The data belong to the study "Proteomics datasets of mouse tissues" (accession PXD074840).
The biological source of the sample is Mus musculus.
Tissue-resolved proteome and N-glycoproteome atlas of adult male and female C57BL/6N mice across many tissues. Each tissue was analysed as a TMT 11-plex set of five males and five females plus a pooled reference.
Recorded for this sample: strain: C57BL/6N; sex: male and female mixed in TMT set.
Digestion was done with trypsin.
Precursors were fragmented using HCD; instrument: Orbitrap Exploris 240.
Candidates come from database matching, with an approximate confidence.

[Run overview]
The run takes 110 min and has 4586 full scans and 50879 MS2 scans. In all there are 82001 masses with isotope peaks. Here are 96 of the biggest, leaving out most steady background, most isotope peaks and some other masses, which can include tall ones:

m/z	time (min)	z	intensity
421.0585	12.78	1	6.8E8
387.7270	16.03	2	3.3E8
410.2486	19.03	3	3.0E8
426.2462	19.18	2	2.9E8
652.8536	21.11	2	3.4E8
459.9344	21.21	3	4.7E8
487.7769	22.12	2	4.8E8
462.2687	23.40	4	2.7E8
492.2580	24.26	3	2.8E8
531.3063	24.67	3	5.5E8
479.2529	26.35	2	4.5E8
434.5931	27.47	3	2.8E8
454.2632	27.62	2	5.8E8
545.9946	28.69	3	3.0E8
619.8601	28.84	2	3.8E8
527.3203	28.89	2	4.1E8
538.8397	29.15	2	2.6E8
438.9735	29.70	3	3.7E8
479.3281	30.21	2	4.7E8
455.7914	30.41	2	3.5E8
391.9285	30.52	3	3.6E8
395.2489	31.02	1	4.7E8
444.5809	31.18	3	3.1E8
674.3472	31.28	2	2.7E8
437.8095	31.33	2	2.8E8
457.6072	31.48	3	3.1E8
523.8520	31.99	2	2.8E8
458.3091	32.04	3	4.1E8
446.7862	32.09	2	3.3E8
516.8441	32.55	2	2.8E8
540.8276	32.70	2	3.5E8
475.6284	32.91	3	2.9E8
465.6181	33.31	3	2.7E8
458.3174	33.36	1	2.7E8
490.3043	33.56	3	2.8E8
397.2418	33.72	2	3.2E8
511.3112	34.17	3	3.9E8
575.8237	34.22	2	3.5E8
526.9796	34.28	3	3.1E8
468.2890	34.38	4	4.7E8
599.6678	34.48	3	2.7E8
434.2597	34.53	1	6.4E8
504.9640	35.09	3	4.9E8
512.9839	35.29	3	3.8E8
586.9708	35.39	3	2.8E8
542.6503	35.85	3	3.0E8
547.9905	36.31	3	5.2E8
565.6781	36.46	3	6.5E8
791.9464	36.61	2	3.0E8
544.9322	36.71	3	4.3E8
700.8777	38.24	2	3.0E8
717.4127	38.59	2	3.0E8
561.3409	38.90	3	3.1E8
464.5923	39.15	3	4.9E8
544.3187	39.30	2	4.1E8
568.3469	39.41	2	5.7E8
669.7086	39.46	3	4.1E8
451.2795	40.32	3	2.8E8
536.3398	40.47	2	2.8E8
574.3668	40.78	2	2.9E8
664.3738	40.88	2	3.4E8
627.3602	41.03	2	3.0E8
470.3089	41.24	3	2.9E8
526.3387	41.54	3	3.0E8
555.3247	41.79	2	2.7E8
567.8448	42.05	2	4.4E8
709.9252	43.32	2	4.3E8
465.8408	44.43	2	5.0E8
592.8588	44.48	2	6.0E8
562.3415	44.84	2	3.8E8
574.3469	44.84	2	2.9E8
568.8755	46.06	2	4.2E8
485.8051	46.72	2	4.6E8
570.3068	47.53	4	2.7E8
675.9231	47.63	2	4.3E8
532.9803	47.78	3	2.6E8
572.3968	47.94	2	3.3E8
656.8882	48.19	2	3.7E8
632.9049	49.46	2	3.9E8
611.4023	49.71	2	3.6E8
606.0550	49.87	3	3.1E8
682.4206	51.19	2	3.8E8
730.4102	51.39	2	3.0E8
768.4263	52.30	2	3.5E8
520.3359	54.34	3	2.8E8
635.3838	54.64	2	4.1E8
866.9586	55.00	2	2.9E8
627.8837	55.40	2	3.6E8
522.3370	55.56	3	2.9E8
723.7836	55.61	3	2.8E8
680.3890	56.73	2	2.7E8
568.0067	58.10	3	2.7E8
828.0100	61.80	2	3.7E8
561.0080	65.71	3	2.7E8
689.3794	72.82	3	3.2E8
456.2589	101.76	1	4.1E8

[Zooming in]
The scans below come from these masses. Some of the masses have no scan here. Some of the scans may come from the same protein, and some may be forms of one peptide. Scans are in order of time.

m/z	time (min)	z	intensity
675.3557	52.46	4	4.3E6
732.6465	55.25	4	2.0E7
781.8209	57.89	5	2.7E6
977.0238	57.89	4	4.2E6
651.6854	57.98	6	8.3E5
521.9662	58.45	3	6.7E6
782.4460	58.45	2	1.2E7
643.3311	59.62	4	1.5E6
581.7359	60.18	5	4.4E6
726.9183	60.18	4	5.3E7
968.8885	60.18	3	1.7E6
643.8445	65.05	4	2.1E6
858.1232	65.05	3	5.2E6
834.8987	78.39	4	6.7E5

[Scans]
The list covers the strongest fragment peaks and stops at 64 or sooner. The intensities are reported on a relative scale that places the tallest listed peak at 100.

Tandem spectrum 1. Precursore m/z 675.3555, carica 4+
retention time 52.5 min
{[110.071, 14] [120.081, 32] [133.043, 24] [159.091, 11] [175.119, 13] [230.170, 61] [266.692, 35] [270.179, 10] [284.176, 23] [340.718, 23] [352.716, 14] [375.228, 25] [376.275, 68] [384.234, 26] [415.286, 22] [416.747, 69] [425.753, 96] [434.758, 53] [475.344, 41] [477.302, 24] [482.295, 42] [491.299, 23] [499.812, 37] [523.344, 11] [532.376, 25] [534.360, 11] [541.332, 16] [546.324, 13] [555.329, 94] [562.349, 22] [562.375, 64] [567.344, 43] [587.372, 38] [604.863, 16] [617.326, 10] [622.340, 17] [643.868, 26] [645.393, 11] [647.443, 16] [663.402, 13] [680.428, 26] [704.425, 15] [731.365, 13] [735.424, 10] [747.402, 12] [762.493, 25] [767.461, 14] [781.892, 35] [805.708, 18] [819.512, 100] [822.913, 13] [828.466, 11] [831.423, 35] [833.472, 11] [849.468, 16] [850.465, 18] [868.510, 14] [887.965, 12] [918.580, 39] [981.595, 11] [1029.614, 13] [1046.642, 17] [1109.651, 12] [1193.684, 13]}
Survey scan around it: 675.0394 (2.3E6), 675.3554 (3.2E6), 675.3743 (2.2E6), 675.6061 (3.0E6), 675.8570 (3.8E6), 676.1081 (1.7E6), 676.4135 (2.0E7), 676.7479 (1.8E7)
Peak annotations:
mz,ion
120.08,immonium F
133.04,immonium C(cam)
159.09,immonium W
175.12,y1
230.17,whole tag
266.69,y2(2+)
352.72,y4(2+)
415.29,b2
532.38,y2
534.36,a3
562.35,b3
617.33,y8(2+)
645.39,b4-H2O
663.40,b4
704.43,y4
731.37,y10(2+)
781.89,y11(2+)
822.91,y12-NH3(2+)
831.42,y12(2+)
887.97,y13(2+)
What it could be: {"K(+229.16)GFTTC(+57.02)IVTNNWLDDGDK(+229.16)R": 0.98}

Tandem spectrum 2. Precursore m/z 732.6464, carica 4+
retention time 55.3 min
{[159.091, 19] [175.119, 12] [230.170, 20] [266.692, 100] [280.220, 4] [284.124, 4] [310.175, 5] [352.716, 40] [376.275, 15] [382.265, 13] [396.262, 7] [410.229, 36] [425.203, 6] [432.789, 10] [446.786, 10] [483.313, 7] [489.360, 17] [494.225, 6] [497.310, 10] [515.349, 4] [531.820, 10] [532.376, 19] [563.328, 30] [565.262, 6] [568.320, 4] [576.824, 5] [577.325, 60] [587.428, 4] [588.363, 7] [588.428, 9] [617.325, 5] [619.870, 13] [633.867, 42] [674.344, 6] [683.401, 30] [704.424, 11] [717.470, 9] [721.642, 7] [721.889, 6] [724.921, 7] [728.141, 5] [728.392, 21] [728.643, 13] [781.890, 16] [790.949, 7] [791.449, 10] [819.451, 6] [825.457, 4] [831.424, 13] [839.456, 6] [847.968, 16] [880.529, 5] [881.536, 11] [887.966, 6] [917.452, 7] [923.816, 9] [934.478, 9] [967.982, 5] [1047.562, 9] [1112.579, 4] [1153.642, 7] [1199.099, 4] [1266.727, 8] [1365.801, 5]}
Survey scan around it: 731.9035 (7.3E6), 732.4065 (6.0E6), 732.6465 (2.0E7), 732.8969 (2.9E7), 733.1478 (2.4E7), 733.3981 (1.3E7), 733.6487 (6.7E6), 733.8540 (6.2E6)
Against scan 1, this peptide measures about 229.16 Da heavier. Shared peaks include that scan's y2, y2(2+), y4, y4(2+), y8(2+), y11(2+), y12(2+) and y13(2+).
Peak annotations:
mz,ion
159.09,immonium W
175.12,y1
230.17,whole tag
266.69,y2(2+)
352.72,y4(2+)
396.26,b3(2+)
410.23,y5(2+)
446.79,b4(2+)
497.31,b5(2+)
515.35,y2-NH3
532.38,y2
568.32,b6-H2O(2+)
577.33,b6(2+)
587.43,b1
617.33,y8(2+)
633.87,b7(2+)
674.34,y9(2+)
683.40,b8(2+)
704.42,y4
724.92,b9-H2O(2+)
728.14,prec-H2O(4+)
728.39,prec-NH3(4+)
728.64,prec-NH3(4+) 13C
781.89,y11(2+)
790.95,b10(2+)
791.45,b10(2+) 13C
819.45,y5
831.42,y12(2+)
839.46,b11-NH3(2+)
847.97,b11(2+)
887.97,y13(2+)
917.45,y6-NH3
934.48,y6
967.98,y14(2+)
1047.56,y7
1112.58,b15(2+)
1153.64,b6
1266.73,b7
1365.80,b8
What it could be: {"(+229.16)-K(+229.16)GFTTC(+57.02)IVTNNWLDDGDK(+229.16)R": 0.99}

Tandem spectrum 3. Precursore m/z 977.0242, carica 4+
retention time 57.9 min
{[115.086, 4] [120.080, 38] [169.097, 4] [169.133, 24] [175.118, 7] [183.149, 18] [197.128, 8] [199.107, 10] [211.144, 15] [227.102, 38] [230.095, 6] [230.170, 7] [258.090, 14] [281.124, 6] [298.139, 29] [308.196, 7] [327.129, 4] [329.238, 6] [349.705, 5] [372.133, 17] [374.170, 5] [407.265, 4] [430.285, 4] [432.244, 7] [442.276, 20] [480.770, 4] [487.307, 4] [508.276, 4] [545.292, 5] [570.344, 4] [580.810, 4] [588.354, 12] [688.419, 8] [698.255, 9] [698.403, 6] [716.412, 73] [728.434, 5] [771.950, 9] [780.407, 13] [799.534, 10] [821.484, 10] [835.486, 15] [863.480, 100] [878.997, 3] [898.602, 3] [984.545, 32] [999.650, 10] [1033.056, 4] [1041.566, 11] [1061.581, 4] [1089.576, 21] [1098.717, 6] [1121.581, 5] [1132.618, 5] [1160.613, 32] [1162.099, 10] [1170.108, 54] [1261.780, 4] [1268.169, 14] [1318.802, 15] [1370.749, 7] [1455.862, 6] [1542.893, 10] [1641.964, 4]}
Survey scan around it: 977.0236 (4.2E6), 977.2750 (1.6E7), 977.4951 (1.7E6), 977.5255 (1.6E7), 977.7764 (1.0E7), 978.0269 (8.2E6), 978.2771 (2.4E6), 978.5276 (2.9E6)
Peak annotations:
mz,ion
120.08,immonium F
169.10,internal AP
169.13,internal PV-CO
175.12,y1
183.15,internal PL-CO
197.13,internal PV
199.11,internal PE-CO
211.14,internal PL
227.10,internal PE
230.10,internal PC(+57.02)-CO
230.17,whole tag
258.09,internal PC(+57.02)
298.14,internal PEA
308.20,internal PLP
327.13,internal PND
329.24,b1
372.13,internal PC(+57.02)N
374.17,internal FPE
407.27,internal PLPV
430.29,b2
442.28,y4
487.31,b3
508.28,internal PEAPL
570.34,b4-H2O
588.35,b4
688.42,a5
698.26,internal PC(+57.02)NPND
698.40,b5-H2O
716.41,b5
728.43,y11(2+)
771.95,y12(2+)
780.41,y19(3+)
799.53,y5
821.48,y13(2+)
835.49,a6
863.48,b6
879.00,y14(2+)
898.60,y6
984.55,y16(2+)
999.65,y7
1033.06,y17-NH3(2+)
1041.57,y17(2+)
1061.58,a8
1089.58,b8
1098.72,y8
1121.58,y18(2+)
1132.62,a9
1160.61,b9
1170.11,y19(2+)
1261.78,y9
1268.17,y21(2+)
1318.80,y10
1370.75,b11
1455.86,y11
1542.89,y12
1641.96,y13
What it could be: {"(+229.16)-VTGTQFPEAPLPVPC(+57.02)NPNDVSHGYVTVK(+229.16)PGIR": 0.99}

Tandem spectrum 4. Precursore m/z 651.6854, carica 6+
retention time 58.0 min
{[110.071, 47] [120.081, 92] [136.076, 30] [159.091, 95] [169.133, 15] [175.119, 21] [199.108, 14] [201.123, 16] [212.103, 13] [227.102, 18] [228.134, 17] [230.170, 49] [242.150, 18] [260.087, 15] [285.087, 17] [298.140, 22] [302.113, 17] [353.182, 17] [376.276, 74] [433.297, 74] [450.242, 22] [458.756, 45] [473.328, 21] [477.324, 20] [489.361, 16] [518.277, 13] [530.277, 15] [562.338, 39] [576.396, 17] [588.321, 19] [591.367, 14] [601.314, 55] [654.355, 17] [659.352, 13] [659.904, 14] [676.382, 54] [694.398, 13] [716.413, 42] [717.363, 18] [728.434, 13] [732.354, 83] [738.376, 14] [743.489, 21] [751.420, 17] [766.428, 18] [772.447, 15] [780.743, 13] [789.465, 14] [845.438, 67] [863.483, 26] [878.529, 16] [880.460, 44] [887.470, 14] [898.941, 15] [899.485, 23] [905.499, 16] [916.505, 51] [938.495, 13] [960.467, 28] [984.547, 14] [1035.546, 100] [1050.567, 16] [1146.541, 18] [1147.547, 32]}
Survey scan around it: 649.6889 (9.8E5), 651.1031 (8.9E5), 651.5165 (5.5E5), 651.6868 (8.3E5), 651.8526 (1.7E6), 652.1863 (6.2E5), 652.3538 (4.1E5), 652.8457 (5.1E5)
The same neutral mass as scan 3, at another charge and at about the same time. Shared peaks include scan 3's b5, b6, y1, y11(2+) and y16(2+).
Peak annotations:
mz,ion
110.07,immonium H
120.08,immonium F
136.08,immonium Y
175.12,y1
230.17,whole tag
659.90,y10(2+)
716.41,b5
728.43,y11(2+)
863.48,b6
984.55,y16(2+)
What it could be: {"(+229.16)-VTGTQFPEAPLPVPC(+57.02)NPNDVSHGYVTVK(+229.16)PGIR": 0.60, "other": 0.40}
Another precursor seems to contribute: (+229.16)-ISYTGELGWELYHR (3+, m/z 651.67): y4 588.32, b4 694.40, y5 717.36, b5 751.42, b6 880.46, y7 960.47, b8 1050.57

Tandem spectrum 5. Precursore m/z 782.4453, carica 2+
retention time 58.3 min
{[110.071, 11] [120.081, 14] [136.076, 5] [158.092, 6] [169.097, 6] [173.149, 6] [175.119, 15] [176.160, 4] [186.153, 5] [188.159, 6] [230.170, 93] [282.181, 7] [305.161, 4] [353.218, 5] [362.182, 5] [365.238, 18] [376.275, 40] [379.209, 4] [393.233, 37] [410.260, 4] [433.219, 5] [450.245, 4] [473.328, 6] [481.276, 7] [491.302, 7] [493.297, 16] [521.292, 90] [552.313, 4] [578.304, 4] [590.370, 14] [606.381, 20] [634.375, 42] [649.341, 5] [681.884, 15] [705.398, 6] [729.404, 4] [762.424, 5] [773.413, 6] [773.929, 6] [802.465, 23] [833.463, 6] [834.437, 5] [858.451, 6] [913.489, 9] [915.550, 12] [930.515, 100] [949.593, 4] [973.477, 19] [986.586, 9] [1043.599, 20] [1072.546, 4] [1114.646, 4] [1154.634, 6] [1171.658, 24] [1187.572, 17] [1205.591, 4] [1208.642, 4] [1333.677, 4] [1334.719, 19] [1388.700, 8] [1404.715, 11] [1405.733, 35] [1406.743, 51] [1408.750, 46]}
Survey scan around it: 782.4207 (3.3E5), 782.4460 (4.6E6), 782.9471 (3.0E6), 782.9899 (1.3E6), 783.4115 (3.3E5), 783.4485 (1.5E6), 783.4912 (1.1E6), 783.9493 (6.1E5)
Peak annotations:
mz,ion
120.08,immonium F
136.08,immonium Y
158.09,y1-NH3
169.10,internal PA
175.12,y1
230.17,whole tag
282.18,internal IPA
305.16,y2-NH3
353.22,internal PALA
362.18,y3-NH3
365.24,a1
379.21,y3
393.23,b1
433.22,y4-NH3
450.25,y4
481.28,internal PALAQ
493.30,a2
521.29,b2
552.31,internal PALAQA
578.30,y5
606.38,a3
634.38,b3
649.34,y6
762.42,y7
773.93,prec-NH3(2+)
802.47,b5
833.46,y8
913.49,y9-NH3
915.55,b6
930.52,y9
986.59,b7
1043.60,y10
1114.65,b8
1154.63,y11-NH3
1171.66,y11
What it could be: {"(+229.16)-YQIPALAQAGFR": 0.99}

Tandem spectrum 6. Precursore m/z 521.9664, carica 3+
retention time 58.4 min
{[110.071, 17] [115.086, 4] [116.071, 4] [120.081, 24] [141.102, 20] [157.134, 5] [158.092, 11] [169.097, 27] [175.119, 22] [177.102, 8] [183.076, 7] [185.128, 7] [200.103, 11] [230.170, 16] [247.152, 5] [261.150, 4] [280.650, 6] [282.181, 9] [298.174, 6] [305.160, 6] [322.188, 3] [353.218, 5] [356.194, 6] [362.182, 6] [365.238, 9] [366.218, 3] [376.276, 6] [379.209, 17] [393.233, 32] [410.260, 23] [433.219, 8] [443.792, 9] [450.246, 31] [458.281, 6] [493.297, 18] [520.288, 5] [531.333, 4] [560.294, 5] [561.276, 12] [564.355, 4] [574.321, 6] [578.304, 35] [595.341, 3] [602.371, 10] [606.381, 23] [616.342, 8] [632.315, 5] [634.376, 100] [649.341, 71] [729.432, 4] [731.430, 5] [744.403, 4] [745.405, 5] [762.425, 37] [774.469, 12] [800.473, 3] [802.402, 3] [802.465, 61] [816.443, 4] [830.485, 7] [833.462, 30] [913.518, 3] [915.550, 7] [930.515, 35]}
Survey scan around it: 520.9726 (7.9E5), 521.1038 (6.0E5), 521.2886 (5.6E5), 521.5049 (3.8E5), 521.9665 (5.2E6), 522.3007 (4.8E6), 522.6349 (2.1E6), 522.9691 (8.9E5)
Same neutral mass as scan 5, in a different charge state and at about the same time. Shared peaks include scan 5's y1, y3, y4, y5, y6, y7, y8 and y9.
Peak annotations:
mz,ion
120.08,immonium F
141.10,internal PA-CO
157.13,internal AL-CO
158.09,y1-NH3
169.10,internal PA
175.12,y1
185.13,internal AL
200.10,internal AQ
230.17,whole tag
282.18,internal IPA
305.16,y2-NH3
322.19,y2
353.22,internal PALA
362.18,y3-NH3
365.24,a1
379.21,y3
393.23,b1
433.22,y4-NH3
450.25,y4
493.30,a2
561.28,y5-NH3
578.30,y5
606.38,a3
632.32,y6-NH3
634.38,b3
649.34,y6
731.43,b4
745.41,y7-NH3
762.43,y7
774.47,a5
802.47,b5
816.44,y8-NH3
833.46,y8
915.55,b6
930.52,y9
What it could be: {"(+229.16)-YQIPALAQAGFR": 0.99}

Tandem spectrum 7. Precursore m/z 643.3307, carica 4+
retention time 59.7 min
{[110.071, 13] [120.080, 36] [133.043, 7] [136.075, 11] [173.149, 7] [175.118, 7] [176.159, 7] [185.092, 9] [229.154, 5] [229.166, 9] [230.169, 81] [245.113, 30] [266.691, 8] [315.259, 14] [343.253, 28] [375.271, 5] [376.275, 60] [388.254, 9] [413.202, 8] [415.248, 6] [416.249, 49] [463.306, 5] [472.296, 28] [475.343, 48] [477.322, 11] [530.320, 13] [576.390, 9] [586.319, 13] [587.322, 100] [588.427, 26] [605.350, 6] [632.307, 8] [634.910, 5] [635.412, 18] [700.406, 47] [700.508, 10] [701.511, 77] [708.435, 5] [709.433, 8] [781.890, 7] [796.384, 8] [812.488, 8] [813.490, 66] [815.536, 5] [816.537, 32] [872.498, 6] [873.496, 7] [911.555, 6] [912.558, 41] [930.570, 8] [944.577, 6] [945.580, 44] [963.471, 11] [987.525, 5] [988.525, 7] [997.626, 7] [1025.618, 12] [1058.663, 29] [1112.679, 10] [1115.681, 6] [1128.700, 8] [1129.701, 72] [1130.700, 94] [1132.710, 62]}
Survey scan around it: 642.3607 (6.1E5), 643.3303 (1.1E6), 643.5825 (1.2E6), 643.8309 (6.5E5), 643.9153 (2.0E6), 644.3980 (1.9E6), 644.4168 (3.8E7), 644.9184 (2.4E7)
Relative to scan 1, this peptide measures about 128.10 Da lighter. Shared peaks include that scan's y1, y2(2+) and y11(2+).
Peak annotations:
mz,ion
120.08,immonium F
133.04,immonium C(cam)
175.12,y1
230.17,whole tag
266.69,y2(2+)
416.25,b2-H2O
781.89,y11(2+)
796.38,b5
What it could be: {"(+229.16)-GFTTC(+57.02)IVTNNWLDDGDK(+229.16)R": 0.60, "other": 0.40}

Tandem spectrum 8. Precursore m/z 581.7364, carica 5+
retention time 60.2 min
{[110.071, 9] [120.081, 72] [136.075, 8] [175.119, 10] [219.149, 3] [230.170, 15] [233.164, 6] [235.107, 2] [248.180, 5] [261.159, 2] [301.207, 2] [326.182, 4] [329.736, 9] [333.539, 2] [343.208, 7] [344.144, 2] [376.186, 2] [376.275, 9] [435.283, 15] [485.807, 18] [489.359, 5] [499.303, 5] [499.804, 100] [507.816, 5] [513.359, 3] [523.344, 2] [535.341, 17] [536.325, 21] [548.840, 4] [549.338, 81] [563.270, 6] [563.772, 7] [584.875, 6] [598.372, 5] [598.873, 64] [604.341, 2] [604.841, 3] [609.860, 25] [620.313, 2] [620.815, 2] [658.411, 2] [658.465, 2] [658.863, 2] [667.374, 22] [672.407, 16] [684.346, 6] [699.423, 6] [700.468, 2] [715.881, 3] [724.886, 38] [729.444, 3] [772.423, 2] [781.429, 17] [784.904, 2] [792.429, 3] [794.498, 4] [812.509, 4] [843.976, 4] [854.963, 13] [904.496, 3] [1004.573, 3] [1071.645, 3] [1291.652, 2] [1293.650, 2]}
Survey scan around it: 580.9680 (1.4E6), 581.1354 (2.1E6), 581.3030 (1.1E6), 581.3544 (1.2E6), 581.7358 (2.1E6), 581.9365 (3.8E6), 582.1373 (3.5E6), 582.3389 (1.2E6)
Peak annotations:
mz,ion
120.08,immonium F
175.12,y1
230.17,whole tag
233.16,internal FL-CO
261.16,internal FL
301.21,b1
326.18,y3-NH3
329.74,b2(2+)
343.21,y3
344.14,internal LDD
376.19,internal FLD
435.28,b4(2+)
499.30,y7-NH3(2+)
499.80,b5(2+)
507.82,y7(2+)
536.33,y8(2+)
549.34,b6(2+)
598.87,b7(2+)
609.86,y9(2+)
658.47,b2
658.86,y10-NH3(2+)
667.37,y10(2+)
672.41,b8(2+)
700.47,y4
715.88,y11-H2O(2+)
724.89,y11(2+)
772.42,y12-H2O(2+)
781.43,y12(2+)
843.98,b11(2+)
854.96,y13(2+)
904.50,y14(2+)
1071.65,y8
What it could be: {"(+229.16)-AK(+229.16)PNEVVFLDDFGSNLK(+229.16)PAR": 0.99}

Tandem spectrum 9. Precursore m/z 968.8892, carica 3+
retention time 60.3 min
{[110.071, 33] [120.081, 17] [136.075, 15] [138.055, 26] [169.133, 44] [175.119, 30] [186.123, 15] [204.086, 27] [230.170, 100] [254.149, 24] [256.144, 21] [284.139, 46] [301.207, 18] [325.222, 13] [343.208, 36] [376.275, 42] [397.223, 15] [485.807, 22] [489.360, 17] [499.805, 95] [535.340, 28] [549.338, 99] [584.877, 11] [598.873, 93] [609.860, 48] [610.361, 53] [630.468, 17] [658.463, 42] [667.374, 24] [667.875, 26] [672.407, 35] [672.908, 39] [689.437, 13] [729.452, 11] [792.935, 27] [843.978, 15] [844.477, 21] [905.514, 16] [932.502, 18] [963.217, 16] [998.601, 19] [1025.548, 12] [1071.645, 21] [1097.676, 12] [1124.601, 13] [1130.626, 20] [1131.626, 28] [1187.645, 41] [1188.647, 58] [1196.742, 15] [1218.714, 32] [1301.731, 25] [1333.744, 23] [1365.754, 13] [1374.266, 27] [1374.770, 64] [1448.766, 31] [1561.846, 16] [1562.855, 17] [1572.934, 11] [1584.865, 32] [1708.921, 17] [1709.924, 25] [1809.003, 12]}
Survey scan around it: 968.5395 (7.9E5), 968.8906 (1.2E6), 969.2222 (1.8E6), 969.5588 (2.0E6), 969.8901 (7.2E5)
Same neutral mass as scan 8, at another charge and at about the same time. Recurring here: that scan's b7(2+), b8(2+), b11(2+), y1, y3, y8, y9(2+) and y10(2+).
Peak annotations:
mz,ion
120.08,immonium F
175.12,y1
230.17,whole tag
301.21,b1
343.21,y3
499.81,b5(2+)
549.34,b6(2+)
598.87,b7(2+)
609.86,y9(2+)
610.36,y9(2+) 13C
630.47,a2
658.46,b2
667.37,y10(2+)
667.88,y10(2+) 13C
672.41,b8(2+)
672.91,b8(2+) 13C
843.98,b11(2+)
844.48,b11(2+) 13C
963.22,prec-NH3(3+)
998.60,b5
1071.65,y8
1097.68,b6
1196.74,b7
1218.71,y9
1333.74,y10
1448.77,y11
1561.85,y12
1562.86,y12 13C
1708.92,y13
1709.92,y13 13C
What it could be: {"(+229.16)-AK(+229.16)PNEVVFLDDFGSNLK(+229.16)PAR": 0.99}

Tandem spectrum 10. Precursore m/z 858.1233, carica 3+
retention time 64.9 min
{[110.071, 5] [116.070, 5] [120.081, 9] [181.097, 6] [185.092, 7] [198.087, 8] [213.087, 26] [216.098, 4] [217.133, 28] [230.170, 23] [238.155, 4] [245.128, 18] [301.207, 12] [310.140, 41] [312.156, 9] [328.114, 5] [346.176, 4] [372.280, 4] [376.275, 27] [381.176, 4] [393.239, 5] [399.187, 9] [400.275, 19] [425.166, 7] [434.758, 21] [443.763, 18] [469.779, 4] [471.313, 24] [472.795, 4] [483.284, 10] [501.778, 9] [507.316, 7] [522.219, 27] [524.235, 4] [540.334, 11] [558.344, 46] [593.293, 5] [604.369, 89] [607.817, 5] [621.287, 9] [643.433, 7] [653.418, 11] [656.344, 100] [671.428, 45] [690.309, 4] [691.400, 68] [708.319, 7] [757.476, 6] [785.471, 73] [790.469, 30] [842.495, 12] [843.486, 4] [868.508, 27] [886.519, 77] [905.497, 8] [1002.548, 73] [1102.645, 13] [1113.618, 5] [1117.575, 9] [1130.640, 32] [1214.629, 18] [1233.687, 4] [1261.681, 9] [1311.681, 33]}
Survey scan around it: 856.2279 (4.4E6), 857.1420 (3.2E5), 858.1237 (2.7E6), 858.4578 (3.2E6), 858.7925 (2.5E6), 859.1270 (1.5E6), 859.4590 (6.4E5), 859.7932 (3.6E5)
Peak annotations:
mz,ion
120.08,immonium F
185.09,internal SP
198.09,internal NT-H2O
213.09,internal PD
216.10,internal NT
217.13,internal PF-CO
230.17,whole tag
245.13,internal PF
301.21,b1
310.14,internal PPD
312.16,internal PDV
328.11,internal DPD
346.18,internal TPF
372.28,a2
376.28,y1
399.19,internal PDVS
400.28,b2
425.17,internal PDPD
471.31,b3
501.78,y7(2+)
507.32,y2
522.22,internal PPDPD
524.24,internal PDPDV
540.33,b4-H2O
558.34,b4
604.37,y3
607.82,y9(2+)
621.29,internal PPDPDV
643.43,a5
653.42,b5-H2O
656.34,y10(2+)
671.43,b5
691.40,y4
757.48,a6
785.47,b6
790.47,y5
868.51,b7-H2O
886.52,b7
905.50,y6
1002.55,y7
1102.65,a9
1113.62,b9-NH3
1117.58,y8
1130.64,b9
1214.63,y9
1233.69,a10
1261.68,b10
1311.68,y10
What it could be: {"(+229.16)-AVASLNTPFMPPDPDVSPMK(+229.16)": 0.99}

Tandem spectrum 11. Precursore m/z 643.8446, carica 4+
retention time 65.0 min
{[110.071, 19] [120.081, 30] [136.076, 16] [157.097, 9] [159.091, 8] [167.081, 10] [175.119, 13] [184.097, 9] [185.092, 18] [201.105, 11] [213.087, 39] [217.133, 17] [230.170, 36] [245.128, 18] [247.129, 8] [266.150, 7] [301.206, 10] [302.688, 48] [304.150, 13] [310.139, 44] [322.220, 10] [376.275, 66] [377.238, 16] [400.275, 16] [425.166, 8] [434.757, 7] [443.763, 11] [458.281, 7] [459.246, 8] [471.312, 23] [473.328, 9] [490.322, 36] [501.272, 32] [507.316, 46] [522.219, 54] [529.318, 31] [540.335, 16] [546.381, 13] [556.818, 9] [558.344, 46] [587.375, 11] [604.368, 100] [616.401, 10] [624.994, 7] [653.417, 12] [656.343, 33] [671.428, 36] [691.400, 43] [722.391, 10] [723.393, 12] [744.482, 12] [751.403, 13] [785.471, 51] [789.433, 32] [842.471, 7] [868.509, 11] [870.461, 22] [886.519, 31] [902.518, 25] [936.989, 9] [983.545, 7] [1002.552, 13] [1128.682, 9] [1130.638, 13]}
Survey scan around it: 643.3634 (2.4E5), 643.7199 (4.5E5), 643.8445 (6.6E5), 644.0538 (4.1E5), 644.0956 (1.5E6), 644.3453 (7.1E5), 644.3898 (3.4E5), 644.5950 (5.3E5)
The same neutral mass as scan 10, at another charge and at about the same time. The peaks in common include that scan's b7, b9, y1, y2, y3, y4, y7 and y10(2+).
Peak annotations:
mz,ion
120.08,immonium F
157.10,internal SP-CO
167.08,internal SP-H2O
185.09,internal SP
213.09,internal PD
217.13,internal PF-CO
230.17,whole tag
245.13,internal PF
301.21,b1
302.69,y3(2+)
310.14,internal PPD
376.28,y1
400.28,b2
425.17,internal PDPD
471.31,b3
507.32,y2
522.22,internal PPDPD
540.34,b4-H2O
558.34,b4
604.37,y3
653.42,b5-H2O
656.34,y10(2+)
671.43,b5
691.40,y4
785.47,b6
868.51,b7-H2O
886.52,b7
1002.55,y7
1130.64,b9
What it could be: {"(+229.16)-AVASLNTPFMPPDPDVSPMK(+229.16)": 0.99}

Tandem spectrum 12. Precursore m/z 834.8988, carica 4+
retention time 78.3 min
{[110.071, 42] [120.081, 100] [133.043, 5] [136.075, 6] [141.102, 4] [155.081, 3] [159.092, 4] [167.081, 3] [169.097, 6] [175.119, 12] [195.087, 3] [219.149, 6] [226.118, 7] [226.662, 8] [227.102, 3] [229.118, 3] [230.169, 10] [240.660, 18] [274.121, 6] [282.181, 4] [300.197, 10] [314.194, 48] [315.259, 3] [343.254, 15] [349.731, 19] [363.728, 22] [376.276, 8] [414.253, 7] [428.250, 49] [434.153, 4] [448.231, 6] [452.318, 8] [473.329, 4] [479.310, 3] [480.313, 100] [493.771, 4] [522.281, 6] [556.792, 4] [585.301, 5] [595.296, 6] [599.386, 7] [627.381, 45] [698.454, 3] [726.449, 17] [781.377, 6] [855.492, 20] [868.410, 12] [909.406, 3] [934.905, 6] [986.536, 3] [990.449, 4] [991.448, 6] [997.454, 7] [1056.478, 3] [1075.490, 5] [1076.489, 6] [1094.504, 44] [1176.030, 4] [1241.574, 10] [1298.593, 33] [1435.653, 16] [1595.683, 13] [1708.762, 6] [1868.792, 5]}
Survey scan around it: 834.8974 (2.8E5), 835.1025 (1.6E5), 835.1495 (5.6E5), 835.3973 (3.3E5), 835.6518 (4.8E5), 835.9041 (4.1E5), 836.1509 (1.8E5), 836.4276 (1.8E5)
Peak annotations:
mz,ion
110.07,immonium H
120.08,immonium F
133.04,immonium C(cam)
141.10,internal PA-CO
155.08,internal GP
159.09,immonium W
169.10,internal PA
175.12,y1
195.09,internal HG
226.12,internal GPA
227.10,internal PE
229.12,internal VE
230.17,whole tag
240.66,b2(2+)
274.12,internal LC(+57.02)
282.18,internal PAL
314.19,b3(2+)
315.26,a1
343.25,b1
363.73,b4(2+)
428.25,b5(2+)
434.15,internal C(+57.02)LC(+57.02)
448.23,y3
452.32,a2
480.31,b2
493.77,b6(2+)
522.28,b7(2+)
556.79,b8-H2O(2+)
585.30,b9-H2O(2+)
595.30,y4
599.39,a3
627.38,b3
698.45,a4
726.45,b4
781.38,y5
855.49,b5
868.41,y6
934.91,y14(2+)
986.54,b6
991.45,y15(2+)
997.45,y7
1075.49,y17(2+)
1076.49,y8-H2O
1094.50,y8
1176.03,y20(2+)
1241.57,y9
1298.59,y10
1435.65,y11
1595.68,y12
1708.76,y13
1868.79,y14
What it could be: {"(+229.16)-LHFVEMGSGPALC(+57.02)LC(+57.02)HGFPESWFSWR": 0.99}

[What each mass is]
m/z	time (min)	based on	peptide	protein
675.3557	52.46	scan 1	K(+229.16)GFTTC(+57.02)IVTNNWLDDGDK(+229.16)R	Ephx2
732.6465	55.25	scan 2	(+229.16)-K(+229.16)GFTTC(+57.02)IVTNNWLDDGDK(+229.16)R	Ephx2
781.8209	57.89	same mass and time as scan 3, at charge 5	(+229.16)-VTGTQFPEAPLPVPC(+57.02)NPNDVSHGYVTVK(+229.16)PGIR	Ephx2
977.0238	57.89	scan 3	(+229.16)-VTGTQFPEAPLPVPC(+57.02)NPNDVSHGYVTVK(+229.16)PGIR	Ephx2
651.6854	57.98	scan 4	(+229.16)-VTGTQFPEAPLPVPC(+57.02)NPNDVSHGYVTVK(+229.16)PGIR (uncertain)	Ephx2, if the peptide is right
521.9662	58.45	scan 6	(+229.16)-YQIPALAQAGFR	Ephx2
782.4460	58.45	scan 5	(+229.16)-YQIPALAQAGFR	Ephx2
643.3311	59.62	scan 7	(+229.16)-GFTTC(+57.02)IVTNNWLDDGDK(+229.16)R (uncertain)	Ephx2, if the peptide is right
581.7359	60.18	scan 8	(+229.16)-AK(+229.16)PNEVVFLDDFGSNLK(+229.16)PAR	Ephx2
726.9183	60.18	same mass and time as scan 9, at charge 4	(+229.16)-AK(+229.16)PNEVVFLDDFGSNLK(+229.16)PAR	Ephx2
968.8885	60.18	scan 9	(+229.16)-AK(+229.16)PNEVVFLDDFGSNLK(+229.16)PAR	Ephx2
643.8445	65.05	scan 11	(+229.16)-AVASLNTPFMPPDPDVSPMK(+229.16)	Ephx2
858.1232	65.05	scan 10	(+229.16)-AVASLNTPFMPPDPDVSPMK(+229.16)	Ephx2
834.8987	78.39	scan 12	(+229.16)-LHFVEMGSGPALC(+57.02)LC(+57.02)HGFPESWFSWR	Ephx2

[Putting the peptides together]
- Scans 1, 2, 3, 5, 6, 8, 9, 10, 11 and 12: 6 peptides of Bifunctional epoxide hydrolase 2 (Ephx2, P34914). These scans cover residues 115-133, 175-194, 216-285 and 352-371 of its 554 residues. Scans 4 and 7 may belong here too.